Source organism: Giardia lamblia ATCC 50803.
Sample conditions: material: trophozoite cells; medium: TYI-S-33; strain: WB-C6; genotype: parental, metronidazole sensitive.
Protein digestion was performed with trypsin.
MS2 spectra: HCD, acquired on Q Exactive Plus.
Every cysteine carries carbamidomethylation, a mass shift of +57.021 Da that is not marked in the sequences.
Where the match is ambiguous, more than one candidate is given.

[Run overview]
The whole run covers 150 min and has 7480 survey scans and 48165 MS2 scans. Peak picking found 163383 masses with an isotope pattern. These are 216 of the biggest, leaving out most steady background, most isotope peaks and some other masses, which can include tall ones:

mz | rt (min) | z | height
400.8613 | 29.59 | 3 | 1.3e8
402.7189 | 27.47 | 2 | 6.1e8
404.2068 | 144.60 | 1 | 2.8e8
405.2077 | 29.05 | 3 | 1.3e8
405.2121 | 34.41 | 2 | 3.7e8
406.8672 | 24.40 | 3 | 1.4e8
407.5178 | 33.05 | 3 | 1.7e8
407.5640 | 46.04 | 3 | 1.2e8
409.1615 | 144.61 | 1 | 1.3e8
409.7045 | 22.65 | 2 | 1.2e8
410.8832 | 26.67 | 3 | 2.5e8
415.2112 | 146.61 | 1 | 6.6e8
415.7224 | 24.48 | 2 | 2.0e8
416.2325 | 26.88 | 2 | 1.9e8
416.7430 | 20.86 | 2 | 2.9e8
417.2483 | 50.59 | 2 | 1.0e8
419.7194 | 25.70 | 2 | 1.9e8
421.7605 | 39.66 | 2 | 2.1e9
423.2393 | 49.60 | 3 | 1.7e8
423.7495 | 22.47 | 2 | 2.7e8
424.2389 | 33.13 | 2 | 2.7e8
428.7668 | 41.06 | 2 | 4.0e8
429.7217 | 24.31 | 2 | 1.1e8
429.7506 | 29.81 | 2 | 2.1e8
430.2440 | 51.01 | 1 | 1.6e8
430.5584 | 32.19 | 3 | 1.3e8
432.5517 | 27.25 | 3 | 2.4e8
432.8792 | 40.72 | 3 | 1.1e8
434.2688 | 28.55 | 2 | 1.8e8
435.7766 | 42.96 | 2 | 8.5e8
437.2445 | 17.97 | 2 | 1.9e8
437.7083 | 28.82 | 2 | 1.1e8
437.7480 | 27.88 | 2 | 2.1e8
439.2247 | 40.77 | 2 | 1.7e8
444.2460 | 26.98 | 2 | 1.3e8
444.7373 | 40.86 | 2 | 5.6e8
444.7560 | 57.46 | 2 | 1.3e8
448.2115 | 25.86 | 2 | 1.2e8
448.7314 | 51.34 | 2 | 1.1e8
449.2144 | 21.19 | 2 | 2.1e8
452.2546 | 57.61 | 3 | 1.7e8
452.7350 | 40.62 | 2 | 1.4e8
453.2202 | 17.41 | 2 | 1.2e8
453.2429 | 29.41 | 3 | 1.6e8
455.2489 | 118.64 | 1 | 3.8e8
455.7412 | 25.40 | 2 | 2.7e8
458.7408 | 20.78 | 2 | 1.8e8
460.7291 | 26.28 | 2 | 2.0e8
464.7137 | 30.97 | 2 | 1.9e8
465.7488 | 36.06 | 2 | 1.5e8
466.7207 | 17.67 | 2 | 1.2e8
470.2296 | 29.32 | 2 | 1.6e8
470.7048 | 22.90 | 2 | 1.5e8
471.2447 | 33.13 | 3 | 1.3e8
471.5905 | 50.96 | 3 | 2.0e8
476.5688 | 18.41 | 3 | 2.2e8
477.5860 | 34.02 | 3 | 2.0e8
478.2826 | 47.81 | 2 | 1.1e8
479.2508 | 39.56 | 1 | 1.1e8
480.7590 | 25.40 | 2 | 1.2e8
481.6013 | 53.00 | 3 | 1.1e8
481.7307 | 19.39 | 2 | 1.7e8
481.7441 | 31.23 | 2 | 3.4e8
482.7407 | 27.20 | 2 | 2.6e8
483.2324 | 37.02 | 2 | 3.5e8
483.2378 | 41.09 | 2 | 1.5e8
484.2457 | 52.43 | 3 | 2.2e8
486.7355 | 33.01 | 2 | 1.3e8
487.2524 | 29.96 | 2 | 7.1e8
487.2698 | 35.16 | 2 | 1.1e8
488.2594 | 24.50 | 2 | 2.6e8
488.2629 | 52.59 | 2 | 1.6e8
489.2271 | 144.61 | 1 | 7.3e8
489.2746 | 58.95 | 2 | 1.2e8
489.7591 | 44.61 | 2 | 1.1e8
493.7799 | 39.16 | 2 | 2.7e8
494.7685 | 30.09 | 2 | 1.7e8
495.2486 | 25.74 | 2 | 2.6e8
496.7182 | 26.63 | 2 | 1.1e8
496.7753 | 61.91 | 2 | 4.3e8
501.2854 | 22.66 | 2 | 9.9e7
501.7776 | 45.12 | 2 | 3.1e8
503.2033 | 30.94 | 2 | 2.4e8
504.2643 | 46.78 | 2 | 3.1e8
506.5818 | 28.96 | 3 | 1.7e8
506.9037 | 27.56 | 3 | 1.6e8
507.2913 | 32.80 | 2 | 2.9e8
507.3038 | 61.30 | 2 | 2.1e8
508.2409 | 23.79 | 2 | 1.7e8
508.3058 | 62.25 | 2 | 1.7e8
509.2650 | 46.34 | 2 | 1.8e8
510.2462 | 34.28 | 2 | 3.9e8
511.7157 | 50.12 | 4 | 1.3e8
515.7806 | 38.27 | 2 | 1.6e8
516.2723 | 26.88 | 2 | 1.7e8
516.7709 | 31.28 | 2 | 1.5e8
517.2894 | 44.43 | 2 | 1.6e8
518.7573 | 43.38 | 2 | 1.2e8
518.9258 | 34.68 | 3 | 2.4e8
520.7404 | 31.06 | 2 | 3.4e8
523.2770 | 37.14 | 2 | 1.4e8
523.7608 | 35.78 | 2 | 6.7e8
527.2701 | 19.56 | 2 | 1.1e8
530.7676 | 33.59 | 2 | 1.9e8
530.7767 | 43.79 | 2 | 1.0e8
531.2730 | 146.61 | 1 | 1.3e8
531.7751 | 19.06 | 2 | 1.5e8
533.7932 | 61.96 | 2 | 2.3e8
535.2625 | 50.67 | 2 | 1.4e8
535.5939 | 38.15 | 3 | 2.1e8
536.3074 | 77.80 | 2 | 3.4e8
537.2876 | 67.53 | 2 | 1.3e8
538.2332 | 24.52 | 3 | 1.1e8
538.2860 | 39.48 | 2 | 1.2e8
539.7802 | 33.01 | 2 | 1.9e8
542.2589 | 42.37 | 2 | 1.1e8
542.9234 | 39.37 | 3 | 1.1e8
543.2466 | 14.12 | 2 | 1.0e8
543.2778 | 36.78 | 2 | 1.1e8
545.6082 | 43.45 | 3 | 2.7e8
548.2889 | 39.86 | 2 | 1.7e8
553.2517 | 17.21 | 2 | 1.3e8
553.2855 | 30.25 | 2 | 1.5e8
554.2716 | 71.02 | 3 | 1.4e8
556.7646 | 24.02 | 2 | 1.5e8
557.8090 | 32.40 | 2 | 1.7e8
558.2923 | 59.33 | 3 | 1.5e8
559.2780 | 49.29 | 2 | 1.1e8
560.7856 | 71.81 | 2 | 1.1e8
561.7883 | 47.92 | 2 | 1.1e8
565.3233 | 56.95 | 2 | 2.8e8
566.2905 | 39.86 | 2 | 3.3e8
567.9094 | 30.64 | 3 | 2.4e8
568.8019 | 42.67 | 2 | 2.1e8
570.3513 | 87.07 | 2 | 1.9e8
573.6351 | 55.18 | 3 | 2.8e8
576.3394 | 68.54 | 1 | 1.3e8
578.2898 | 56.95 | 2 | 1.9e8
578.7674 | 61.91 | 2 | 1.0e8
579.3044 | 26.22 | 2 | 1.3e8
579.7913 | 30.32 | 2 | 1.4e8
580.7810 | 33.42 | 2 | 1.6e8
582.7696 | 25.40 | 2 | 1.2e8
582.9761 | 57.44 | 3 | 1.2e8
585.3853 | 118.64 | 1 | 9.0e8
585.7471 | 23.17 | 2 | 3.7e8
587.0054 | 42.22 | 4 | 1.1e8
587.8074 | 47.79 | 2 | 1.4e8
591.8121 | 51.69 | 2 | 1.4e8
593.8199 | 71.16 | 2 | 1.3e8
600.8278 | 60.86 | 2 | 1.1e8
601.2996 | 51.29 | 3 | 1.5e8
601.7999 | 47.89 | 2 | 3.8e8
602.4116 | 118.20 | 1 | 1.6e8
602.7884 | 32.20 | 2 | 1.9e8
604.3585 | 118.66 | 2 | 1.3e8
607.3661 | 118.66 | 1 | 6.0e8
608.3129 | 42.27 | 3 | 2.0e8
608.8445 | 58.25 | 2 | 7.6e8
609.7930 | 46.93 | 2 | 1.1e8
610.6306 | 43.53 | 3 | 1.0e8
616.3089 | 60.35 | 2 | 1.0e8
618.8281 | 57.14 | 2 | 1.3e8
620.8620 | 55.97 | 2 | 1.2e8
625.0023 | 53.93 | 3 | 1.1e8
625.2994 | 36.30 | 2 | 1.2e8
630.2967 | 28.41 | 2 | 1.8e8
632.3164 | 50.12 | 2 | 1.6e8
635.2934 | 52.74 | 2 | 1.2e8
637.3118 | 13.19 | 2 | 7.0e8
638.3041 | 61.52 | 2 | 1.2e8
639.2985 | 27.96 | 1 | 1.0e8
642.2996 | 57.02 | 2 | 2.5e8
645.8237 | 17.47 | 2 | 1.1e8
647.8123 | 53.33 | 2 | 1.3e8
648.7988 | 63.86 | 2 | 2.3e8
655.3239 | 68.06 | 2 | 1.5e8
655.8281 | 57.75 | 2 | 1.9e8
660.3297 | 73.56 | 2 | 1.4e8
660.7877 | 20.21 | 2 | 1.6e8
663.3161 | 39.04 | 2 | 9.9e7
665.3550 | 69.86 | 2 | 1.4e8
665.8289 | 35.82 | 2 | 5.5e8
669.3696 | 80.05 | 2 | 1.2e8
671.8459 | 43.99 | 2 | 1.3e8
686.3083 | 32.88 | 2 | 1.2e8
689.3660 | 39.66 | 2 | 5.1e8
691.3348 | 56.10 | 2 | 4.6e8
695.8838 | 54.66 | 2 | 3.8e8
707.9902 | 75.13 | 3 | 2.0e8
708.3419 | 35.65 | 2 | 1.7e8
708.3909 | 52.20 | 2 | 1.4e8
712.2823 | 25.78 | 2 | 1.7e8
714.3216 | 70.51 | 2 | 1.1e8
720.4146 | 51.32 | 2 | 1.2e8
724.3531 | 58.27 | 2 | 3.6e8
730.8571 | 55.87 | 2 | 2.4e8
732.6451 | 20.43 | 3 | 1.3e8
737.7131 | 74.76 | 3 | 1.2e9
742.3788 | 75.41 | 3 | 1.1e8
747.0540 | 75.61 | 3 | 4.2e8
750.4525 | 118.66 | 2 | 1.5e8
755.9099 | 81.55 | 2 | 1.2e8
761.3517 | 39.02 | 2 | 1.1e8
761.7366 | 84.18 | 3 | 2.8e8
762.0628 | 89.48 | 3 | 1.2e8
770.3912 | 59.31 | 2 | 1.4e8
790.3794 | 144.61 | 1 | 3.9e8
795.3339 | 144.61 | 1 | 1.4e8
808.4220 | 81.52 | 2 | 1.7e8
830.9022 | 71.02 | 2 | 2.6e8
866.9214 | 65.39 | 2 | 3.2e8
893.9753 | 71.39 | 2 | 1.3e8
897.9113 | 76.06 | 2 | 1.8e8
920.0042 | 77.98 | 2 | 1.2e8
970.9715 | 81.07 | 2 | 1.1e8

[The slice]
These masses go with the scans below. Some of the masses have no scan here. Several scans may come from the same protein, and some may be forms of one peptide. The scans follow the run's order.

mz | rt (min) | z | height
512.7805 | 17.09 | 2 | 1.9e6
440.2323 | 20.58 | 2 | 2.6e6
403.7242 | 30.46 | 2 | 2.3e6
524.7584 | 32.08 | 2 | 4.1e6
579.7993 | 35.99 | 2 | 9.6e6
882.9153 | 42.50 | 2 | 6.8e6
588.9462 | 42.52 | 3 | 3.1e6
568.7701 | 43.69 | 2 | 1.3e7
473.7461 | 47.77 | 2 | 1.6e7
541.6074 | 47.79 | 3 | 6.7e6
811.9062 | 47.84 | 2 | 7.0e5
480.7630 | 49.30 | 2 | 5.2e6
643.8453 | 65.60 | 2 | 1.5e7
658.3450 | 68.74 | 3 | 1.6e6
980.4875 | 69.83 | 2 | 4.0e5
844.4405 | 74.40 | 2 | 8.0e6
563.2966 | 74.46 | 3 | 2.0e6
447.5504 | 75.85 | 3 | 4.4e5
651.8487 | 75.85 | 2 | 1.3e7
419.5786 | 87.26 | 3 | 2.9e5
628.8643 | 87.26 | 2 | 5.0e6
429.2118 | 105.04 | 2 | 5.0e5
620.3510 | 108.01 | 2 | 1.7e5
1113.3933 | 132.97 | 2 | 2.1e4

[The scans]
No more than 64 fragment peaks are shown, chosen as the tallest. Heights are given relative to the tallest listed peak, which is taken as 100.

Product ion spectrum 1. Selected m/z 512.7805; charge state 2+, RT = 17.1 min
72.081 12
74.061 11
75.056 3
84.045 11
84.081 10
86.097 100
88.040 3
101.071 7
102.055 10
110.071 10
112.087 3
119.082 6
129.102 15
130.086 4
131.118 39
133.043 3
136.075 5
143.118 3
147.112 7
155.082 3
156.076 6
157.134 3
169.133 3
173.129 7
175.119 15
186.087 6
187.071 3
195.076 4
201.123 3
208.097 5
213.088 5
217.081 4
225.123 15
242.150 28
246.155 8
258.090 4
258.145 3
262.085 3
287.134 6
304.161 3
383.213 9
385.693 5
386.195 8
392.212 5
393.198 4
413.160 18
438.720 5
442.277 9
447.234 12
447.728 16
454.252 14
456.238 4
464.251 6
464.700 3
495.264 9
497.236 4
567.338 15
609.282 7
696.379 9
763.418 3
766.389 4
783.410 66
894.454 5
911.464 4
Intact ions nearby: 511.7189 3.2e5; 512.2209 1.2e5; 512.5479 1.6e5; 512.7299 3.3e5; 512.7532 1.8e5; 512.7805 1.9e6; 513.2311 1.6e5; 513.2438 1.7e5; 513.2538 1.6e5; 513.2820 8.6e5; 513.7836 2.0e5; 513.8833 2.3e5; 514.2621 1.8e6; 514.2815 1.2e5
Plausible peptides:
- LQSELAHAR, confident
Protein: Coiled-coil protein (GL50803_00113677, A0A644F1V6)
Peak annotations:
72.081 12 unknown
74.061 11 unknown
75.056 3 unknown
84.045 11 imm E-H2O
84.081 10 unknown
86.097 100 imm L/I
88.040 3 unknown
101.071 7 imm Q
102.055 10 imm E
110.071 10 imm H
112.087 3 imm R-NH3
119.082 6 unknown
129.102 15 unknown
130.086 4 unknown
131.118 39 unknown
133.043 3 unknown
136.075 5 unknown
143.118 3 unknown
147.112 7 unknown
155.082 3 unknown
156.076 6 unknown
157.134 3 unknown
169.133 3 unknown
173.129 7 unknown
175.119 15 y1
186.087 6 unknown
187.071 3 unknown
195.076 4 unknown
201.123 3 unknown
208.097 5 unknown
213.088 5 unknown
217.081 4 int(SE)
225.123 15 b2-NH3
242.150 28 b2
246.155 8 y2
258.090 4 unknown
258.145 3 unknown
262.085 3 unknown
287.134 6 unknown
304.161 3 unknown
383.213 9 y3
385.693 5 unknown
386.195 8 unknown
392.212 5 y7²⁺
393.198 4 unknown
413.160 18 unknown
438.720 5 unknown
442.277 9 unknown
447.234 12 y8-H2O²⁺
447.728 16 y8-NH3²⁺
454.252 14 y4
456.238 4 y8²⁺
464.251 6 unknown
464.700 3 unknown
495.264 9 unknown
497.236 4 unknown
567.338 15 y5
609.282 7 unknown
696.379 9 y6
763.418 3 unknown
766.389 4 y7-NH3
783.410 66 y7
894.454 5 unknown
911.464 4 y8

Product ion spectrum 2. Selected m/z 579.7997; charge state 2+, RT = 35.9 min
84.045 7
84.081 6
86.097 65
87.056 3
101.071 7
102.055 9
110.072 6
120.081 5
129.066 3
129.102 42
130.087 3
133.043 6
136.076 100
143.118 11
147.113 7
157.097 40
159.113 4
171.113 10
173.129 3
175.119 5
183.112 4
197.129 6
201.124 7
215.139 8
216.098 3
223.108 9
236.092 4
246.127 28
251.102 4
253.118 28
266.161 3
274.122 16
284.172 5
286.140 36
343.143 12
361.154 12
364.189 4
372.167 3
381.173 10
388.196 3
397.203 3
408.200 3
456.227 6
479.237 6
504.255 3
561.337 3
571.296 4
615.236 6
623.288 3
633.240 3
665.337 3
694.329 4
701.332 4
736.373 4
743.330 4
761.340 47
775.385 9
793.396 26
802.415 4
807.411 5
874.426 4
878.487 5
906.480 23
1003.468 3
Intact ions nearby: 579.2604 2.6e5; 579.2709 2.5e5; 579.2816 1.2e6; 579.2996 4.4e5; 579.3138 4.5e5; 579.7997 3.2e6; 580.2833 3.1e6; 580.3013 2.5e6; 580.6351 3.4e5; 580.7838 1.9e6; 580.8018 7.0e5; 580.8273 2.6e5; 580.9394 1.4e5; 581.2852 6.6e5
Plausible peptides: no peptide assigned

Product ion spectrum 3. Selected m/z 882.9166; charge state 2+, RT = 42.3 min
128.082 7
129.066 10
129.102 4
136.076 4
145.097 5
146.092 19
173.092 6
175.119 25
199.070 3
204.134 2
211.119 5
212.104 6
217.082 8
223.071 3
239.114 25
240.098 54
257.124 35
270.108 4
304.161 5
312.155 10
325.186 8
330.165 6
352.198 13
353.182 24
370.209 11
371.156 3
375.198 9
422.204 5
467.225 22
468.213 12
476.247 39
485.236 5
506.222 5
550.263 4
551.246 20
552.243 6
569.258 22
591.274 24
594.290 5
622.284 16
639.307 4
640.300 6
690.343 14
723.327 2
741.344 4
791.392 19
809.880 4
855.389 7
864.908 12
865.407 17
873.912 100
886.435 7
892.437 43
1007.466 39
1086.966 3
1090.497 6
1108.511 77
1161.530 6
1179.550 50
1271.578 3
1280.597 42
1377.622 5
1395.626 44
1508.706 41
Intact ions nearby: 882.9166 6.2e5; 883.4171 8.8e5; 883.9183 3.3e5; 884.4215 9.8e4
Plausible peptides:
- QQLDTATDTTVDTAER, confident
Protein: Coiled-coil protein (GL50803_00113677, A0A644F1V6)
Peak annotations:
128.082 7 unknown
129.066 10 unknown
129.102 4 unknown
136.076 4 unknown
145.097 5 int(TA-CO)
146.092 19 unknown
173.092 6 int(TA)
175.119 25 y1
199.070 3 int(DT-H2O)
204.134 2 unknown
211.119 5 unknown
212.104 6 unknown
217.082 8 int(DT)
223.071 3 unknown
239.114 25 b2-H2O
240.098 54 b2-NH3
257.124 35 b2
270.108 4 unknown
304.161 5 y2
312.155 10 int(LDT-H2O)
325.186 8 unknown
330.165 6 int(LDT)
352.198 13 b3-H2O
353.182 24 b3-NH3
370.209 11 b3
371.156 3 unknown
375.198 9 y3
422.204 5 unknown
467.225 22 b4-H2O
468.213 12 b4-NH3
476.247 39 y4
485.236 5 b4
506.222 5 unknown
550.263 4 unknown
551.246 20 unknown
552.243 6 unknown
569.258 22 b5-NH3
591.274 24 y5
594.290 5 unknown
622.284 16 unknown
639.307 4 b6-H2O
640.300 6 b6-NH3
690.343 14 y6
723.327 2 unknown
741.344 4 b7-NH3
791.392 19 y7
809.880 4 y15-H2O²⁺
855.389 7 b8-H2O
864.908 12 unknown
865.407 17 unknown
873.912 100 precursor-H2O²⁺
886.435 7 unknown
892.437 43 y8
1007.466 39 y9
1086.966 3 unknown
1090.497 6 y10-H2O
1108.511 77 y10
1161.530 6 y11-H2O
1179.550 50 y11
1271.578 3 b12-H2O
1280.597 42 y12
1377.622 5 y13-H2O
1395.626 44 y13
1508.706 41 y14

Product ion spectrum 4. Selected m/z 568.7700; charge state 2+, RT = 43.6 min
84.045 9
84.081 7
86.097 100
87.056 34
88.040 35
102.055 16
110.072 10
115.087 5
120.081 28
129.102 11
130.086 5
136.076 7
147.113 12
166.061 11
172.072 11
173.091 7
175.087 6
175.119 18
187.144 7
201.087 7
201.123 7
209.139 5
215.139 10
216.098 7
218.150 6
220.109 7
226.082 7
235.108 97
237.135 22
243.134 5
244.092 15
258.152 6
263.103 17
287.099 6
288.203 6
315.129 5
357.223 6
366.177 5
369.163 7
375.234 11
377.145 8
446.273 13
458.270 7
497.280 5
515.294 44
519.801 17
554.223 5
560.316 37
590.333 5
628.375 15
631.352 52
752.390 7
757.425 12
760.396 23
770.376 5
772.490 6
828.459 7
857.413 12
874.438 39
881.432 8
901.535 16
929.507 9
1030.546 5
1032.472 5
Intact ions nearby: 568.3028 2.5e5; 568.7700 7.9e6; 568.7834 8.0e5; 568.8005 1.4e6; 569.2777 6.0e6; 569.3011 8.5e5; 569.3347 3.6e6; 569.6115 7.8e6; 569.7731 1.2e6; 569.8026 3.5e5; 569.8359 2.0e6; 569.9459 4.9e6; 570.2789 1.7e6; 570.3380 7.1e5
Plausible peptides:
- DFNEANASLR, confident
Protein: Coiled-coil protein (GL50803_00113677, A0A644F1V6)
Peak annotations:
84.045 9 imm E-H2O
84.081 7 unknown
86.097 100 imm L/I
87.056 34 imm N
88.040 35 a1
102.055 16 imm E
110.072 10 unknown
115.087 5 unknown
120.081 28 imm F
129.102 11 unknown
130.086 5 unknown
136.076 7 unknown
147.113 12 unknown
166.061 11 unknown
172.072 11 unknown
173.091 7 int(EA-CO)
175.087 6 unknown
175.119 18 y1
187.144 7 unknown
201.087 7 int(EA)
201.123 7 int(SL)
209.139 5 unknown
215.139 10 unknown
216.098 7 int(NE-CO)
218.150 6 unknown
220.109 7 unknown
226.082 7 int(NE-H2O)
235.108 97 a2
237.135 22 unknown
243.134 5 unknown
244.092 15 int(NE)
258.152 6 unknown
263.103 17 b2
287.099 6 unknown
288.203 6 y2
315.129 5 int(NEA)
357.223 6 y3-H2O
366.177 5 unknown
369.163 7 unknown
375.234 11 y3
377.145 8 b3
446.273 13 y4
458.270 7 unknown
497.280 5 unknown
515.294 44 unknown
519.801 17 unknown
554.223 5 unknown
560.316 37 y5
590.333 5 unknown
628.375 15 unknown
631.352 52 y6
752.390 7 unknown
757.425 12 unknown
760.396 23 y7
770.376 5 unknown
772.490 6 unknown
828.459 7 unknown
857.413 12 y8-NH3
874.438 39 y8
881.432 8 unknown
901.535 16 unknown
929.507 9 unknown
1030.546 5 unknown
1032.472 5 unknown

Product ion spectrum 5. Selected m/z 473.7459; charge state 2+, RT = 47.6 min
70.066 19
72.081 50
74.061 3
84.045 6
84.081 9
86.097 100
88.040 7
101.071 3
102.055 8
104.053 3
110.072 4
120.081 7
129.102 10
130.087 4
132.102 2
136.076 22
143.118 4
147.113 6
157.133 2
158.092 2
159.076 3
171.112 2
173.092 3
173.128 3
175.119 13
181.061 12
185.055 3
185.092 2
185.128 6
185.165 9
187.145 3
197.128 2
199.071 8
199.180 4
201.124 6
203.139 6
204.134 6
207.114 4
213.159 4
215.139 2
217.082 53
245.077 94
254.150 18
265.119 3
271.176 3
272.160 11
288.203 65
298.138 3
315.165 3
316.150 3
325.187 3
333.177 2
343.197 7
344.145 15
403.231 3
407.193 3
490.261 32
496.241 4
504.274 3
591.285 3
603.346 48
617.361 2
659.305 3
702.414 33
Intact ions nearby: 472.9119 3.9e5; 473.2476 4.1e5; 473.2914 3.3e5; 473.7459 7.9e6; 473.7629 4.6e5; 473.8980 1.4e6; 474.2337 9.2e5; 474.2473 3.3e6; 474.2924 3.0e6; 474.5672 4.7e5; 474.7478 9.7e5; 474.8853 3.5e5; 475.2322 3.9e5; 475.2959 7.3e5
Plausible peptides:
- DEVISDLR, confident
Protein: Coiled-coil protein (GL50803_00113677, A0A644F1V6)
Peak annotations:
70.066 19 unknown
72.081 50 imm V
74.061 3 unknown
84.045 6 imm E-H2O
84.081 9 unknown
86.097 100 imm L/I
88.040 7 a1
101.071 3 unknown
102.055 8 imm E
104.053 3 unknown
110.072 4 unknown
120.081 7 unknown
129.102 10 unknown
130.087 4 unknown
132.102 2 unknown
136.076 22 unknown
143.118 4 unknown
147.113 6 unknown
157.133 2 unknown
158.092 2 y1-NH3
159.076 3 unknown
171.112 2 unknown
173.092 3 unknown
173.128 3 int(IS-CO)
175.119 13 y1
181.061 12 unknown
185.055 3 unknown
185.092 2 unknown
185.128 6 unknown
185.165 9 int(VI-CO)
187.145 3 unknown
197.128 2 unknown
199.071 8 unknown
199.180 4 unknown
201.124 6 int(IS)
203.139 6 unknown
204.134 6 unknown
207.114 4 unknown
213.159 4 int(VI)
215.139 2 unknown
217.082 53 a2
245.077 94 b2
254.150 18 unknown
265.119 3 unknown
271.176 3 y2-NH3
272.160 11 unknown
288.203 65 y2
298.138 3 unknown
315.165 3 unknown
316.150 3 a3
325.187 3 unknown
333.177 2 unknown
343.197 7 y6-NH3²⁺
344.145 15 b3
403.231 3 y3
407.193 3 unknown
490.261 32 y4
496.241 4 unknown
504.274 3 unknown
591.285 3 unknown
603.346 48 y5
617.361 2 unknown
659.305 3 unknown
702.414 33 y6
Probable second peptide in the scan: DKYPSVAYYEGK (3+, m/z 473.90): 147.113 y1, 204.134 y2, 333.177 y3, 407.193 b3, 496.241 y4, 659.305 y5

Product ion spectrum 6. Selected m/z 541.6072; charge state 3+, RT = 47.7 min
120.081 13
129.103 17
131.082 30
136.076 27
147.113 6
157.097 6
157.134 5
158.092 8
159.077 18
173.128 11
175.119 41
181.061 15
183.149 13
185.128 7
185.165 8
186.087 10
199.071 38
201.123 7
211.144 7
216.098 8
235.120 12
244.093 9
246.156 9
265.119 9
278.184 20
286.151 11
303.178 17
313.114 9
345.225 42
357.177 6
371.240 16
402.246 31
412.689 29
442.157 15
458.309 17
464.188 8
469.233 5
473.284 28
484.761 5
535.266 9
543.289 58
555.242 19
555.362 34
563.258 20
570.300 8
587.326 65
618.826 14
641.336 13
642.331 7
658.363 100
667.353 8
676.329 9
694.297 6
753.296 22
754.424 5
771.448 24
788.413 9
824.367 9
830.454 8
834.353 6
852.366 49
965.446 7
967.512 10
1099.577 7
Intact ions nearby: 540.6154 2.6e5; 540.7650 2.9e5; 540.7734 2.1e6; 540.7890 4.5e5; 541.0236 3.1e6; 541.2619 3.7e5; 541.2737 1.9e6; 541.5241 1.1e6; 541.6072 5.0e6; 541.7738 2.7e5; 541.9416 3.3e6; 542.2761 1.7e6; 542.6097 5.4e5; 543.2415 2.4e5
Plausible peptides:
- SAMPHDNVLANAVQR, confident
Protein: Coiled-coil protein (GL50803_00113677, A0A644F1V6)
Peak annotations:
120.081 13 unknown
129.103 17 unknown
131.082 30 a2
136.076 27 unknown
147.113 6 unknown
157.097 6 unknown
157.134 5 int(LA-CO)
158.092 8 y1-NH3
159.077 18 b2
173.128 11 unknown
175.119 41 y1
181.061 15 unknown
183.149 13 unknown
185.128 7 int(LA)
185.165 8 unknown
186.087 10 int(AN)
199.071 38 unknown
201.123 7 unknown
211.144 7 unknown
216.098 8 unknown
235.120 12 int(PH)
244.093 9 unknown
246.156 9 unknown
265.119 9 unknown
278.184 20 unknown
286.151 11 y2-NH3
303.178 17 y2
313.114 9 unknown
345.225 42 unknown
357.177 6 unknown
371.240 16 unknown
402.246 31 y3
412.689 29 unknown
442.157 15 unknown
458.309 17 unknown
464.188 8 int(PHDN)
469.233 5 unknown
473.284 28 y4
484.761 5 unknown
535.266 9 unknown
543.289 58 unknown
555.242 19 unknown
555.362 34 unknown
563.258 20 int(PHDNV)
570.300 8 y5-NH3
587.326 65 y5
618.826 14 y11²⁺
641.336 13 y6-NH3
642.331 7 unknown
658.363 100 y6
667.353 8 y12²⁺
676.329 9 unknown
694.297 6 unknown
753.296 22 b7
754.424 5 y7-NH3
771.448 24 y7
788.413 9 unknown
824.367 9 a8
830.454 8 unknown
834.353 6 b8-H2O
852.366 49 b8
965.446 7 b9
967.512 10 unknown
1099.577 7 y10

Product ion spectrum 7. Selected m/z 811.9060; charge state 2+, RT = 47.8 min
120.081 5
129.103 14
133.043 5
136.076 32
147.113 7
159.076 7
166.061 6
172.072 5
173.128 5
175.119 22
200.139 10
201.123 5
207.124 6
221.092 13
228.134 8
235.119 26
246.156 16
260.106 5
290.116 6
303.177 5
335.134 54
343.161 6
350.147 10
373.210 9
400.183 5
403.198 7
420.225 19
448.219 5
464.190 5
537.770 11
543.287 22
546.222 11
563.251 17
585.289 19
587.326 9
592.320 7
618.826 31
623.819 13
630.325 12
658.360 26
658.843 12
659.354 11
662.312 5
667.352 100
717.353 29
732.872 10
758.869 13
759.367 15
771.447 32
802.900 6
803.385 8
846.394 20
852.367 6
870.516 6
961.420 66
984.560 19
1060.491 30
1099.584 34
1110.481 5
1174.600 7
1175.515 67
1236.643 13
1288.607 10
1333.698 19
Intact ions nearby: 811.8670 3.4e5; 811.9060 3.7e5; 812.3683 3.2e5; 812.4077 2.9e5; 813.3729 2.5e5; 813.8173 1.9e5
The same neutral mass as scan 6, in a different charge state and at about the same time. Shared peaks include scan 6's y1, y2, y5, y6, y7, y10, y11²⁺ and y12²⁺.
Plausible peptides:
- SAMPHDNVLANAVQR, confident
Protein: Coiled-coil protein (GL50803_00113677, A0A644F1V6)
Peak annotations:
120.081 5 unknown
129.103 14 unknown
133.043 5 unknown
136.076 32 unknown
147.113 7 unknown
159.076 7 b2
166.061 6 unknown
172.072 5 unknown
173.128 5 unknown
175.119 22 y1
200.139 10 unknown
201.123 5 unknown
207.124 6 unknown
221.092 13 unknown
228.134 8 unknown
235.119 26 unknown
246.156 16 unknown
260.106 5 unknown
290.116 6 b3
303.177 5 y2
335.134 54 unknown
343.161 6 unknown
350.147 10 int(PHD)
373.210 9 unknown
400.183 5 unknown
403.198 7 unknown
420.225 19 unknown
448.219 5 unknown
464.190 5 int(PHDN)
537.770 11 unknown
543.287 22 unknown
546.222 11 unknown
563.251 17 unknown
585.289 19 unknown
587.326 9 y5
592.320 7 unknown
618.826 31 y11²⁺
623.819 13 unknown
630.325 12 unknown
658.360 26 y6
658.843 12 y12-NH3²⁺
659.354 11 unknown
662.312 5 unknown
667.352 100 y12²⁺
717.353 29 unknown
732.872 10 y13²⁺
758.869 13 unknown
759.367 15 unknown
771.447 32 y7
802.900 6 precursor-H2O²⁺
803.385 8 unknown
846.394 20 unknown
852.367 6 b8
870.516 6 y8
961.420 66 unknown
984.560 19 y9
1060.491 30 unknown
1099.584 34 y10
1110.481 5 unknown
1174.600 7 unknown
1175.515 67 unknown
1236.643 13 y11
1288.607 10 unknown
1333.698 19 y12

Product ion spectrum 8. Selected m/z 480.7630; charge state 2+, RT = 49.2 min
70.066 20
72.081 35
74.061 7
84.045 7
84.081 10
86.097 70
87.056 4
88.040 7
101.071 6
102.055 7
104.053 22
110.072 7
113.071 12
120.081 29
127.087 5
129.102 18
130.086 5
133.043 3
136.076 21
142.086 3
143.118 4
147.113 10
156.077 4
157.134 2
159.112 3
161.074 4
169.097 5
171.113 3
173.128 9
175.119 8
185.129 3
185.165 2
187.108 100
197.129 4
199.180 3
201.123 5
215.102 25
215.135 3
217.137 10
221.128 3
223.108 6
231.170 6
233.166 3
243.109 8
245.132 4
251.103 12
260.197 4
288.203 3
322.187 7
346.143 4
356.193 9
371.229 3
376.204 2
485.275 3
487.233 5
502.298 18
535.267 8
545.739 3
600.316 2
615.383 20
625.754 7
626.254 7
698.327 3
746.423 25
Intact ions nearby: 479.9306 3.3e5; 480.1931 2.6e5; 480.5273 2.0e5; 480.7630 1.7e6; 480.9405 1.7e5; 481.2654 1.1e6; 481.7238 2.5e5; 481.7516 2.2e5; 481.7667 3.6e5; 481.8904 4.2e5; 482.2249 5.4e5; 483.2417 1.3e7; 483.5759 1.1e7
Plausible peptides:
- DVMINQLK, confident
Protein: Coiled-coil protein (GL50803_00113677, A0A644F1V6)
Peak annotations:
70.066 20 unknown
72.081 35 imm V
74.061 7 unknown
84.045 7 imm Q-NH3
84.081 10 imm K-NH3
86.097 70 imm L/I
87.056 4 imm N
88.040 7 a1
101.071 6 imm Q
102.055 7 unknown
104.053 22 imm M
110.072 7 unknown
113.071 12 unknown
120.081 29 unknown
127.087 5 unknown
129.102 18 y1-H2O
130.086 5 y1-NH3
133.043 3 unknown
136.076 21 unknown
142.086 3 unknown
143.118 4 unknown
147.113 10 y1
156.077 4 unknown
157.134 2 unknown
159.112 3 unknown
161.074 4 unknown
169.097 5 unknown
171.113 3 unknown
173.128 9 unknown
175.119 8 unknown
185.129 3 unknown
185.165 2 unknown
187.108 100 a2
197.129 4 unknown
199.180 3 unknown
201.123 5 unknown
215.102 25 b2
215.135 3 unknown
217.137 10 int(MI-CO)
221.128 3 unknown
223.108 6 unknown
231.170 6 unknown
233.166 3 unknown
243.109 8 int(NQ)
245.132 4 int(MI)
251.103 12 unknown
260.197 4 y2
288.203 3 unknown
322.187 7 unknown
346.143 4 b3
356.193 9 int(INQ)
371.229 3 y3-NH3
376.204 2 unknown
485.275 3 y4-NH3
487.233 5 int(MINQ)
502.298 18 y4
535.267 8 unknown
545.739 3 unknown
600.316 2 unknown
615.383 20 y5
625.754 7 unknown
626.254 7 unknown
698.327 3 unknown
746.423 25 y6

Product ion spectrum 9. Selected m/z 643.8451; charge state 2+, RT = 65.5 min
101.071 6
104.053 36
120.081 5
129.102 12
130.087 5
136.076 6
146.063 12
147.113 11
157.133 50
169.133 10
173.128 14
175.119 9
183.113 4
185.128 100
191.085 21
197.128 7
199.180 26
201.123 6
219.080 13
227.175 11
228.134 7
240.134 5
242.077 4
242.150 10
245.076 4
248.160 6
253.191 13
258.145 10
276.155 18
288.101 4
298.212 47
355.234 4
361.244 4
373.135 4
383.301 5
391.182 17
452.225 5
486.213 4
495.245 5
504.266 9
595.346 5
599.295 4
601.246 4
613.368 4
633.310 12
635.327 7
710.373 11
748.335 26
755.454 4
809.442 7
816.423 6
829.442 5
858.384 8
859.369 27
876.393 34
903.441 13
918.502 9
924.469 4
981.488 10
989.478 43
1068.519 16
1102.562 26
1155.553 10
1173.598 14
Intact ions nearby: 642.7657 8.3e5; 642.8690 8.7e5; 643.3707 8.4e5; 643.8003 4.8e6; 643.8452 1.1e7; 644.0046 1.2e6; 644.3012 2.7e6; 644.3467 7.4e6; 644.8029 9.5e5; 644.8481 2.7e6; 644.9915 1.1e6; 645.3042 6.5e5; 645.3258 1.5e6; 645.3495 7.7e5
Plausible peptides:
- IALLQDEIDEK, confident
Protein: Coiled-coil protein (GL50803_00113677, A0A644F1V6)
Peak annotations:
101.071 6 imm Q
104.053 36 unknown
120.081 5 unknown
129.102 12 y1-H2O
130.087 5 y1-NH3
136.076 6 unknown
146.063 12 unknown
147.113 11 y1
157.133 50 a2
169.133 10 unknown
173.128 14 unknown
175.119 9 unknown
183.113 4 unknown
185.128 100 b2
191.085 21 unknown
197.128 7 unknown
199.180 26 int(LL-CO)
201.123 6 unknown
219.080 13 unknown
227.175 11 int(LL)
228.134 7 unknown
240.134 5 unknown
242.077 4 unknown
242.150 10 int(LQ)
245.076 4 int(DE)
248.160 6 unknown
253.191 13 unknown
258.145 10 y2-H2O
276.155 18 y2
288.101 4 unknown
298.212 47 b3
355.234 4 int(LLQ)
361.244 4 unknown
373.135 4 int(QDE)
383.301 5 unknown
391.182 17 y3
452.225 5 unknown
486.213 4 unknown
495.245 5 y8²⁺
504.266 9 y4
595.346 5 unknown
599.295 4 unknown
601.246 4 unknown
613.368 4 unknown
633.310 12 y5
635.327 7 precursor-NH3²⁺
710.373 11 unknown
748.335 26 y6
755.454 4 unknown
809.442 7 unknown
816.423 6 unknown
829.442 5 unknown
858.384 8 y7-H2O
859.369 27 y7-NH3
876.393 34 y7
903.441 13 unknown
918.502 9 unknown
924.469 4 unknown
981.488 10 unknown
989.478 43 y8
1068.519 16 unknown
1102.562 26 y9
1155.553 10 unknown
1173.598 14 y10

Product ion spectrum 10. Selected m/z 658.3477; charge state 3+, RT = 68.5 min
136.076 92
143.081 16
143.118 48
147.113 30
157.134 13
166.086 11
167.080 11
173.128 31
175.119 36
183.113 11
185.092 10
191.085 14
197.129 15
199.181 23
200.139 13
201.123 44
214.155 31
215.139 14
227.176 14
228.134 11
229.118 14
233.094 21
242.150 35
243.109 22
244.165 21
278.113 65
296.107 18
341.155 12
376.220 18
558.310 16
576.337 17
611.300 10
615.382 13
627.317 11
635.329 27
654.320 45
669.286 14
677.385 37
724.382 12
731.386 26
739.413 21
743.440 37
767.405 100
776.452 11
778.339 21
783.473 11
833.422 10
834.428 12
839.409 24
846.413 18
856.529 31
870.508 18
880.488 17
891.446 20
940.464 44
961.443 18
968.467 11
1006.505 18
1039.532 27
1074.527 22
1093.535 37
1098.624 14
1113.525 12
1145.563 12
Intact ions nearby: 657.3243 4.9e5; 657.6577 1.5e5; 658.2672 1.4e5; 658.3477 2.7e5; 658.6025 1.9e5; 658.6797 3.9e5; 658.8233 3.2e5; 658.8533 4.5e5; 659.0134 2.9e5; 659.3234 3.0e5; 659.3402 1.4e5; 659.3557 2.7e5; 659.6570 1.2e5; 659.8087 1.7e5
Plausible peptides:
- EREAPAIISDDVTSLTQK, probable
Protein: Coiled-coil protein (GL50803_00113677, A0A644F1V6)
Peak annotations:
136.076 92 unknown
143.081 16 unknown
143.118 48 unknown
147.113 30 y1
157.134 13 unknown
166.086 11 unknown
167.080 11 unknown
173.128 31 unknown
175.119 36 unknown
183.113 11 unknown
185.092 10 unknown
191.085 14 unknown
197.129 15 unknown
199.181 23 unknown
200.139 13 unknown
201.123 44 unknown
214.155 31 unknown
215.139 14 unknown
227.176 14 unknown
228.134 11 unknown
229.118 14 unknown
233.094 21 unknown
242.150 35 unknown
243.109 22 unknown
244.165 21 unknown
278.113 65 unknown
296.107 18 unknown
341.155 12 unknown
376.220 18 y3
558.310 16 unknown
576.337 17 y5
611.300 10 unknown
615.382 13 unknown
627.317 11 unknown
635.329 27 unknown
654.320 45 b6
669.286 14 unknown
677.385 37 y6
724.382 12 unknown
731.386 26 unknown
739.413 21 a7
743.440 37 unknown
767.405 100 b7
776.452 11 y7
778.339 21 unknown
783.473 11 unknown
833.422 10 unknown
834.428 12 unknown
839.409 24 unknown
846.413 18 unknown
856.529 31 unknown
870.508 18 unknown
880.488 17 b8
891.446 20 unknown
940.464 44 unknown
961.443 18 unknown
968.467 11 unknown
1006.505 18 y9
1039.532 27 unknown
1074.527 22 unknown
1093.535 37 y10
1098.624 14 unknown
1113.525 12 unknown
1145.563 12 unknown

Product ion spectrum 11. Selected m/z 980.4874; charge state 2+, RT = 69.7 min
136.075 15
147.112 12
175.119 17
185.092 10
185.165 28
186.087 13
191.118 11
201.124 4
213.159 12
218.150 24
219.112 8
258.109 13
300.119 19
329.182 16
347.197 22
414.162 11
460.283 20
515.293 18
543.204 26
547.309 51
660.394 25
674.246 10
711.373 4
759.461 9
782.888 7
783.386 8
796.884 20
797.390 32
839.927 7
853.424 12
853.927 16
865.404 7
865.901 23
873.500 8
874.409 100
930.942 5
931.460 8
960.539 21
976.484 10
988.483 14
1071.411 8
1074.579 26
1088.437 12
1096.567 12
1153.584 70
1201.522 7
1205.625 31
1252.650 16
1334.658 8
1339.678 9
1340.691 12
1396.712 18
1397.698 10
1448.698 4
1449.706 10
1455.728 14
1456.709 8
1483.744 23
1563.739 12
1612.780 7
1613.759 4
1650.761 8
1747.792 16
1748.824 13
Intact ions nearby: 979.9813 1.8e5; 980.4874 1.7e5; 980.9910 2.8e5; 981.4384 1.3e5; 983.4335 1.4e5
Plausible peptides:
- AFQESGSVGGSSYEIATLR via the M+1 peak, probable
Protein: Coiled-coil protein (GL50803_00113677, A0A644F1V6)
Peak annotations:
136.075 15 imm Y
147.112 12 unknown
175.119 17 y1
185.092 10 unknown
185.165 28 unknown
186.087 13 unknown
191.118 11 a2
201.124 4 unknown
213.159 12 unknown
218.150 24 unknown
219.112 8 b2
258.109 13 unknown
300.119 19 unknown
329.182 16 unknown
347.197 22 unknown
414.162 11 unknown
460.283 20 y4
515.293 18 unknown
543.204 26 unknown
547.309 51 unknown
660.394 25 unknown
674.246 10 unknown
711.373 4 unknown
759.461 9 unknown
782.888 7 unknown
783.386 8 unknown
796.884 20 unknown
797.390 32 unknown
839.927 7 unknown
853.424 12 unknown
853.927 16 unknown
865.404 7 unknown
865.901 23 unknown
873.500 8 unknown
874.409 100 unknown
930.942 5 unknown
931.460 8 unknown
960.539 21 unknown
976.484 10 unknown
988.483 14 unknown
1071.411 8 unknown
1074.579 26 unknown
1088.437 12 unknown
1096.567 12 y10
1153.584 70 y11
1201.522 7 unknown
1205.625 31 unknown
1252.650 16 y12
1334.658 8 unknown
1339.678 9 y13
1340.691 12 y13 iso1
1396.712 18 y14
1397.698 10 unknown
1448.698 4 unknown
1449.706 10 unknown
1455.728 14 unknown
1456.709 8 unknown
1483.744 23 y15
1563.739 12 unknown
1612.780 7 y16
1613.759 4 unknown
1650.761 8 unknown
1747.792 16 unknown
1748.824 13 unknown
Probable second peptide in the scan: VLPSDNEMNSNVISIEAK (2+, m/z 980.49): 147.112 y1, 213.159 b2, 218.150 y2, 547.309 y5, 660.394 y6, 759.461 y7, 873.500 y8, 960.539 y9, 1074.579 y10, 1201.522 b11, 1205.625 y11, 1334.658 y12, 1448.698 y13, 1563.739 y14, 1650.761 y15

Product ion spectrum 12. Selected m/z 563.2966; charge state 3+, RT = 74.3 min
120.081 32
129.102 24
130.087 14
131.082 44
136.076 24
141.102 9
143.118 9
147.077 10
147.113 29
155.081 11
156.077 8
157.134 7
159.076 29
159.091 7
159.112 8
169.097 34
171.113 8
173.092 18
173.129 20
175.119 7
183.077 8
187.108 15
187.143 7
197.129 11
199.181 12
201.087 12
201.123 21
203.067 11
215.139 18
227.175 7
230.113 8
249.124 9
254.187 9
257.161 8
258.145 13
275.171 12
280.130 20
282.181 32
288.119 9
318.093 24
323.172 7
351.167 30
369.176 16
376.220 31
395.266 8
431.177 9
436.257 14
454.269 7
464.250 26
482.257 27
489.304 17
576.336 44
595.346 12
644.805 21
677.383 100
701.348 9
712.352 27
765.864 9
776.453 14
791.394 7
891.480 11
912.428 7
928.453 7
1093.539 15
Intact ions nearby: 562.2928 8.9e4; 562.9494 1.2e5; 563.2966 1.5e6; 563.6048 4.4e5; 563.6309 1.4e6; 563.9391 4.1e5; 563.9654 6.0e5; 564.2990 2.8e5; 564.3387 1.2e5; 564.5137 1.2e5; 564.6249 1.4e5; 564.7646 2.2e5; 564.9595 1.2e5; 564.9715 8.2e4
Compared with scan 10, the neutral mass is about 285.15 Da lighter. Recurring here: that scan's y1, y3, y5, y6, y7 and y10. Moved by the same mass: scan 10's b6 to 369.176 (b4 here), b7 to 482.257 (b5 here), b8 to 595.346 (b6 here).
Plausible peptides:
- EAPAIISDDVTSLTQK, confident
Protein: Coiled-coil protein (GL50803_00113677, A0A644F1V6)
Peak annotations:
120.081 32 unknown
129.102 24 y1-H2O
130.087 14 y1-NH3
131.082 44 unknown
136.076 24 unknown
141.102 9 int(AP-CO)
143.118 9 unknown
147.077 10 unknown
147.113 29 y1
155.081 11 unknown
156.077 8 unknown
157.134 7 unknown
159.076 29 unknown
159.091 7 unknown
159.112 8 unknown
169.097 34 int(AP)
171.113 8 unknown
173.092 18 a2
173.129 20 int(IS-CO)
175.119 7 unknown
183.077 8 b2-H2O
187.108 15 unknown
187.143 7 int(LT-CO)
197.129 11 int(LT-H2O)
199.181 12 int(II-CO)
201.087 12 b2
201.123 21 int(IS)
203.067 11 int(SD)
215.139 18 int(LT)
227.175 7 int(II)
230.113 8 int(TQ)
249.124 9 unknown
254.187 9 unknown
257.161 8 y2-H2O
258.145 13 y2-NH3
275.171 12 y2
280.130 20 b3-H2O
282.181 32 int(PAI)
288.119 9 unknown
318.093 24 int(SDD)
323.172 7 unknown
351.167 30 b4-H2O
369.176 16 b4
376.220 31 y3
395.266 8 int(PAII)
431.177 9 int(ISDD)
436.257 14 unknown
454.269 7 a5
464.250 26 b5-H2O
482.257 27 b5
489.304 17 y4
576.336 44 y5
595.346 12 b6
644.805 21 unknown
677.383 100 y6
701.348 9 unknown
712.352 27 unknown
765.864 9 unknown
776.453 14 y7
791.394 7 unknown
891.480 11 y8
912.428 7 b9
928.453 7 unknown
1093.539 15 y10

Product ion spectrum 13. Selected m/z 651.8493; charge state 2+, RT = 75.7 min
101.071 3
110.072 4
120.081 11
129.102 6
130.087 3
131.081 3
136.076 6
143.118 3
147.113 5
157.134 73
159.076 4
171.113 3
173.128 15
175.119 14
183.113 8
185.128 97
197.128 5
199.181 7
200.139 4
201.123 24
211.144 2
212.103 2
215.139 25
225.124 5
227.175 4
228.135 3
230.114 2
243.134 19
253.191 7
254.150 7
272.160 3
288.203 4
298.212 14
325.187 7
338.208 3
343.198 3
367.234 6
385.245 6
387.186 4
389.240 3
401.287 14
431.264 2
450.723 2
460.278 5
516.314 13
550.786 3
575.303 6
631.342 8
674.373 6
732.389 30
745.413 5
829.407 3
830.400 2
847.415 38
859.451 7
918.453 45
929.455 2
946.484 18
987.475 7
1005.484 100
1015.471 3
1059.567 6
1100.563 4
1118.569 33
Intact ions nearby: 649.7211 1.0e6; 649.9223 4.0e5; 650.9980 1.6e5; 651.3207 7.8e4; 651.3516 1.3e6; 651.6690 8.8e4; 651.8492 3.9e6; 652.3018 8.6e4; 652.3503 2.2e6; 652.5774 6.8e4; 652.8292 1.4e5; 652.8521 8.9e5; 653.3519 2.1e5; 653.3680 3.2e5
Plausible peptides:
- ALLSADTDDLLR, confident
Protein: Coiled-coil protein (GL50803_00113677, A0A644F1V6)
Peak annotations:
101.071 3 unknown
110.072 4 unknown
120.081 11 unknown
129.102 6 unknown
130.087 3 unknown
131.081 3 int(SA-CO)
136.076 6 unknown
143.118 3 unknown
147.113 5 unknown
157.134 73 a2
159.076 4 int(SA)
171.113 3 unknown
173.128 15 int(LS-CO)
175.119 14 y1
183.113 8 int(LS-H2O)
185.128 97 b2
197.128 5 unknown
199.181 7 int(LL-CO)
200.139 4 unknown
201.123 24 int(LS)
211.144 2 unknown
212.103 2 unknown
215.139 25 unknown
225.124 5 unknown
227.175 4 int(LL)
228.135 3 unknown
230.114 2 unknown
243.134 19 unknown
253.191 7 unknown
254.150 7 int(LSA-H2O)
272.160 3 int(LSA)
288.203 4 y2
298.212 14 b3
325.187 7 unknown
338.208 3 unknown
343.198 3 unknown
367.234 6 b4-H2O
385.245 6 b4
387.186 4 int(LSAD)
389.240 3 unknown
401.287 14 y3
431.264 2 unknown
450.723 2 y8-H2O²⁺
460.278 5 unknown
516.314 13 y4
550.786 3 y10-H2O²⁺
575.303 6 unknown
631.342 8 y5
674.373 6 unknown
732.389 30 y6
745.413 5 unknown
829.407 3 y7-H2O
830.400 2 unknown
847.415 38 y7
859.451 7 unknown
918.453 45 y8
929.455 2 unknown
946.484 18 unknown
987.475 7 y9-H2O
1005.484 100 y9
1015.471 3 unknown
1059.567 6 unknown
1100.563 4 y10-H2O
1118.569 33 y10

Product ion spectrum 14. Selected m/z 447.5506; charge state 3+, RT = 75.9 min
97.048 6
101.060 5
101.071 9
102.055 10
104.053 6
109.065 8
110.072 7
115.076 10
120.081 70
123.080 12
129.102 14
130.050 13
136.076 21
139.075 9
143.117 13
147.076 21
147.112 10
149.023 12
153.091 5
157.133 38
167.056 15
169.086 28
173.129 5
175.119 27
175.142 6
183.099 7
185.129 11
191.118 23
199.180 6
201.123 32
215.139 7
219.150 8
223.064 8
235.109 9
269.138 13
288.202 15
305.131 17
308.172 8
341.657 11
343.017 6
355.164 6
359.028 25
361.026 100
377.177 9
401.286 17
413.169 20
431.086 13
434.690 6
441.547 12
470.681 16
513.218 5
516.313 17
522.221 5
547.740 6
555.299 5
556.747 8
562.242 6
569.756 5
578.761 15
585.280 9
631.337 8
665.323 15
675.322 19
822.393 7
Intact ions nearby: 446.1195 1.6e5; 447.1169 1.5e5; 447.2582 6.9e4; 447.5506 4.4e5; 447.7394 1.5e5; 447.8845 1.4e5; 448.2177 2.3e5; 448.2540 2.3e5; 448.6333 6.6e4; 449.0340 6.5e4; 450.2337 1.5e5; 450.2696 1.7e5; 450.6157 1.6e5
Relative to scan 13, this peptide measures about 37.95 Da heavier. Shared peaks include scan 13's b2, y1, y2, y3, y4 and y5.
Plausible peptides:
- ALLSADTDDLLR with a calcium ion in place of two protons (+37.947 Da) (unlocalised), probable
Protein: Coiled-coil protein (GL50803_00113677, A0A644F1V6)
Peak annotations:
97.048 6 unknown
101.060 5 unknown
101.071 9 unknown
102.055 10 unknown
104.053 6 unknown
109.065 8 unknown
110.072 7 unknown
115.076 10 unknown
120.081 70 unknown
123.080 12 unknown
129.102 14 unknown
130.050 13 unknown
136.076 21 unknown
139.075 9 unknown
143.117 13 unknown
147.076 21 unknown
147.112 10 unknown
149.023 12 unknown
153.091 5 unknown
157.133 38 a2
167.056 15 unknown
169.086 28 unknown
173.129 5 unknown
175.119 27 y1
175.142 6 unknown
183.099 7 unknown
185.129 11 b2
191.118 23 unknown
199.180 6 unknown
201.123 32 unknown
215.139 7 unknown
219.150 8 unknown
223.064 8 unknown
235.109 9 unknown
269.138 13 unknown
288.202 15 y2
305.131 17 unknown
308.172 8 unknown
341.657 11 unknown
343.017 6 unknown
355.164 6 unknown
359.028 25 unknown
361.026 100 unknown
377.177 9 unknown
401.286 17 y3
413.169 20 unknown
431.086 13 unknown
434.690 6 unknown
441.547 12 precursor-H2O³⁺
470.681 16 unknown
513.218 5 y9-H2O²⁺
516.313 17 y4
522.221 5 y9²⁺
547.740 6 unknown
555.299 5 unknown
556.747 8 unknown
562.242 6 unknown
569.756 5 y10-H2O²⁺
578.761 15 y10²⁺
585.280 9 unknown
631.337 8 y5
665.323 15 unknown
675.322 19 unknown
822.393 7 unknown

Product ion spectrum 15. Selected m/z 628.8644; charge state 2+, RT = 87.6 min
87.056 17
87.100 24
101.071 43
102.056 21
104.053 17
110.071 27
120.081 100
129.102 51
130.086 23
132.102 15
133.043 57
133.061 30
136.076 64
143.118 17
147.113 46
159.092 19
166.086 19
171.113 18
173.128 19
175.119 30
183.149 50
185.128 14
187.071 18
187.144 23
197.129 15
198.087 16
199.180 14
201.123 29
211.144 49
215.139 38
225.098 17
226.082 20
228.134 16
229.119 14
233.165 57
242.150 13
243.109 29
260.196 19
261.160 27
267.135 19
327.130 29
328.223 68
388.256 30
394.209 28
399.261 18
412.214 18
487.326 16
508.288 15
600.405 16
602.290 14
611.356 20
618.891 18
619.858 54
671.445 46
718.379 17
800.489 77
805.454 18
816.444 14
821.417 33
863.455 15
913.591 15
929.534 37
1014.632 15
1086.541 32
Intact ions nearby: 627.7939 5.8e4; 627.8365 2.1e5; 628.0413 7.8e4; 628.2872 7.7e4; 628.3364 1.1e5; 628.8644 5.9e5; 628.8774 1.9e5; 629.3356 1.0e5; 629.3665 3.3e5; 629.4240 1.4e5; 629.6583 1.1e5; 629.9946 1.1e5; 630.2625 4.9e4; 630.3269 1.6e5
Plausible peptides:
- QNTIEALVGAIK, confident
Protein: Coiled-coil protein (GL50803_00113677, A0A644F1V6)
Peak annotations:
87.056 17 imm N
87.100 24 unknown
101.071 43 a1
102.056 21 imm E
104.053 17 unknown
110.071 27 unknown
120.081 100 unknown
129.102 51 y1-H2O
130.086 23 y1-NH3
132.102 15 unknown
133.043 57 unknown
133.061 30 unknown
136.076 64 unknown
143.118 17 unknown
147.113 46 y1
159.092 19 unknown
166.086 19 unknown
171.113 18 unknown
173.128 19 unknown
175.119 30 unknown
183.149 50 unknown
185.128 14 unknown
187.071 18 unknown
187.144 23 unknown
197.129 15 unknown
198.087 16 unknown
199.180 14 unknown
201.123 29 unknown
211.144 49 unknown
215.139 38 unknown
225.098 17 b2-H2O
226.082 20 b2-NH3
228.134 16 int(VGA)
229.119 14 unknown
233.165 57 unknown
242.150 13 int(GAI)
243.109 29 b2
260.196 19 y2
261.160 27 unknown
267.135 19 unknown
327.130 29 b3-NH3
328.223 68 unknown
388.256 30 y4
394.209 28 unknown
399.261 18 unknown
412.214 18 unknown
487.326 16 y5
508.288 15 unknown
600.405 16 y6
602.290 14 unknown
611.356 20 unknown
618.891 18 unknown
619.858 54 precursor-H2O²⁺
671.445 46 y7
718.379 17 unknown
800.489 77 y8
805.454 18 unknown
816.444 14 unknown
821.417 33 unknown
863.455 15 unknown
913.591 15 unknown
929.534 37 unknown
1014.632 15 unknown
1086.541 32 unknown

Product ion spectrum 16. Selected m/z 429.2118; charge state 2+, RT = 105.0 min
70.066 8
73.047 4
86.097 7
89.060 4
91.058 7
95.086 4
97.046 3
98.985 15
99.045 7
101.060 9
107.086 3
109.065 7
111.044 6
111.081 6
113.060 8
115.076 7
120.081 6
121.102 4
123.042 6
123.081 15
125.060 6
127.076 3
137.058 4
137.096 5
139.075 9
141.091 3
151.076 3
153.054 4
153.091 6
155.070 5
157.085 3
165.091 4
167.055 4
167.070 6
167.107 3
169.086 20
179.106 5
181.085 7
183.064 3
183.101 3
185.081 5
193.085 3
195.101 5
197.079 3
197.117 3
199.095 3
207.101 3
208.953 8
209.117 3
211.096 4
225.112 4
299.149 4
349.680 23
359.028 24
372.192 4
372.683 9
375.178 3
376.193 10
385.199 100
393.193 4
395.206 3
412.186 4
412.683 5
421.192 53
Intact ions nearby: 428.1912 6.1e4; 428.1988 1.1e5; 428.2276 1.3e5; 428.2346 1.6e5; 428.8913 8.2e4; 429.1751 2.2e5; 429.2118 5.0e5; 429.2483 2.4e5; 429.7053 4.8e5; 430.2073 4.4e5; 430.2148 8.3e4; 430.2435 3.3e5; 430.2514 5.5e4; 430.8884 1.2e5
Plausible peptides: unidentified

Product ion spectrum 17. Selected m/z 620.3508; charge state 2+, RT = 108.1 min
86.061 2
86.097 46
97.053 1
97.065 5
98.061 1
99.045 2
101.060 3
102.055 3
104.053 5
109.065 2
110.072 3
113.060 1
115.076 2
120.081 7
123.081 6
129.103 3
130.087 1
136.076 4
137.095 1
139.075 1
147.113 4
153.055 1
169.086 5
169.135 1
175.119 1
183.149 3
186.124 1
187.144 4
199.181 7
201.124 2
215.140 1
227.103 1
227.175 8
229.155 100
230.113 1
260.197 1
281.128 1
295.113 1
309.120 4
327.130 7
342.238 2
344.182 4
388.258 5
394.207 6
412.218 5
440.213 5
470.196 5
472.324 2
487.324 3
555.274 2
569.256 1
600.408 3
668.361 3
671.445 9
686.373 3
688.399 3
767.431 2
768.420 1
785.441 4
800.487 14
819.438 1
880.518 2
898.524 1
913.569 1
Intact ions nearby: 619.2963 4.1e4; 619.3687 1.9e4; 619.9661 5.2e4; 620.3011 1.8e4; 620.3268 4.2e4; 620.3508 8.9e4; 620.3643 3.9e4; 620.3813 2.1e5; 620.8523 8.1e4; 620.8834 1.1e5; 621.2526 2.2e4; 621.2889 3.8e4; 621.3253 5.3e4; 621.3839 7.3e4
Compared with scan 15, the neutral mass is about 17.03 Da lighter. Shared peaks include scan 15's y1, y2, y4, y5, y6, y7 and y8.
Plausible peptides:
- [Gln->pyro-Glu]-QNTIEALVGAIK, confident
Protein: Coiled-coil protein (GL50803_00113677, A0A644F1V6)
Peak annotations:
86.061 2 unknown
86.097 46 imm L/I
97.053 1 unknown
97.065 5 unknown
98.061 1 unknown
99.045 2 unknown
101.060 3 unknown
102.055 3 imm E
104.053 5 unknown
109.065 2 unknown
110.072 3 unknown
113.060 1 unknown
115.076 2 unknown
120.081 7 unknown
123.081 6 unknown
129.103 3 y1-H2O
130.087 1 y1-NH3
136.076 4 unknown
137.095 1 unknown
139.075 1 unknown
147.113 4 y1
153.055 1 unknown
169.086 5 unknown
169.135 1 unknown
175.119 1 unknown
183.149 3 unknown
186.124 1 unknown
187.144 4 unknown
199.181 7 unknown
201.124 2 unknown
215.140 1 unknown
227.103 1 unknown
227.175 8 unknown
229.155 100 unknown
230.113 1 unknown
260.197 1 y2
281.128 1 unknown
295.113 1 unknown
309.120 4 b3-H2O
327.130 7 b3
342.238 2 unknown
344.182 4 int(TIE)
388.258 5 y4
394.207 6 unknown
412.218 5 a4
440.213 5 b4
470.196 5 unknown
472.324 2 unknown
487.324 3 y5
555.274 2 unknown
569.256 1 b5
600.408 3 y6
668.361 3 unknown
671.445 9 y7
686.373 3 unknown
688.399 3 unknown
767.431 2 unknown
768.420 1 unknown
785.441 4 unknown
800.487 14 y8
819.438 1 unknown
880.518 2 unknown
898.524 1 unknown
913.569 1 y9

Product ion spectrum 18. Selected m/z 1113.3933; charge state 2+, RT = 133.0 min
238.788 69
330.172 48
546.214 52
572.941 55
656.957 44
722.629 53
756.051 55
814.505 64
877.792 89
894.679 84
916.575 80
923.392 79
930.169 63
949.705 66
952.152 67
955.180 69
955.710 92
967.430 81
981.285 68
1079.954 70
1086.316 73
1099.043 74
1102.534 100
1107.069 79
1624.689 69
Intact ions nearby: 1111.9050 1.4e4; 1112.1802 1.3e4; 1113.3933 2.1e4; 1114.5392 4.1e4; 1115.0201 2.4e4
Plausible peptides: none found

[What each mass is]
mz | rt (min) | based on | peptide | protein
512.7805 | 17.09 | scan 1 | LQSELAHAR | Coiled-coil protein (A0A644F1V6)
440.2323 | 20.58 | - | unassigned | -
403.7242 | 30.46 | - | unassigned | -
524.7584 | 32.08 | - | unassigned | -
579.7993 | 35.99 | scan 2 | unassigned | -
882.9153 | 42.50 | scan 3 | QQLDTATDTTVDTAER | Coiled-coil protein (A0A644F1V6)
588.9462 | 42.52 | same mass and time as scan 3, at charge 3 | QQLDTATDTTVDTAER | Coiled-coil protein (A0A644F1V6)
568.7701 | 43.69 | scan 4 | DFNEANASLR | Coiled-coil protein (A0A644F1V6)
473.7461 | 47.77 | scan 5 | DEVISDLR | Coiled-coil protein (A0A644F1V6)
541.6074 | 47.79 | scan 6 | SAMPHDNVLANAVQR | Coiled-coil protein (A0A644F1V6)
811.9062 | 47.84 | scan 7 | SAMPHDNVLANAVQR | Coiled-coil protein (A0A644F1V6)
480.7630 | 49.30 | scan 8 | DVMINQLK | Coiled-coil protein (A0A644F1V6)
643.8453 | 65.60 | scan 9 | IALLQDEIDEK | Coiled-coil protein (A0A644F1V6)
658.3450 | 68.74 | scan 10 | EREAPAIISDDVTSLTQK | Coiled-coil protein (A0A644F1V6)
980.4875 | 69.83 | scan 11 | AFQESGSVGGSSYEIATLR via the M+1 peak | Coiled-coil protein (A0A644F1V6)
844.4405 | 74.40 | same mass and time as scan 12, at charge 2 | EAPAIISDDVTSLTQK | Coiled-coil protein (A0A644F1V6)
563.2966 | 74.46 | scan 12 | EAPAIISDDVTSLTQK | Coiled-coil protein (A0A644F1V6)
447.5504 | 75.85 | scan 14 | ALLSADTDDLLR with a calcium ion in place of two protons (+37.947 Da); the site is not settled | Coiled-coil protein (A0A644F1V6)
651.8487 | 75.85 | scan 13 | ALLSADTDDLLR | Coiled-coil protein (A0A644F1V6)
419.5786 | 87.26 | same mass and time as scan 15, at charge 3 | QNTIEALVGAIK | Coiled-coil protein (A0A644F1V6)
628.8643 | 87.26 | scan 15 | QNTIEALVGAIK | Coiled-coil protein (A0A644F1V6)
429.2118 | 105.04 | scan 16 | unassigned | -
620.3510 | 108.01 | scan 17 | [Gln->pyro-Glu]-QNTIEALVGAIK | Coiled-coil protein (A0A644F1V6)
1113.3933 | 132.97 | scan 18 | unassigned | -

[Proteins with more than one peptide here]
- Scans 1, 3, 4, 5, 6, 7, 8, 9, 10, 11, 12, 13, 14, 15 and 17: 12 peptides of Coiled-coil protein (GL50803_00113677, A0A644F1V6). These scans cover residues 2885-2899, 2915-2934, 2971-2979, 3009-3032, 3047-3097 and 3181-3199 of its 3226 residues.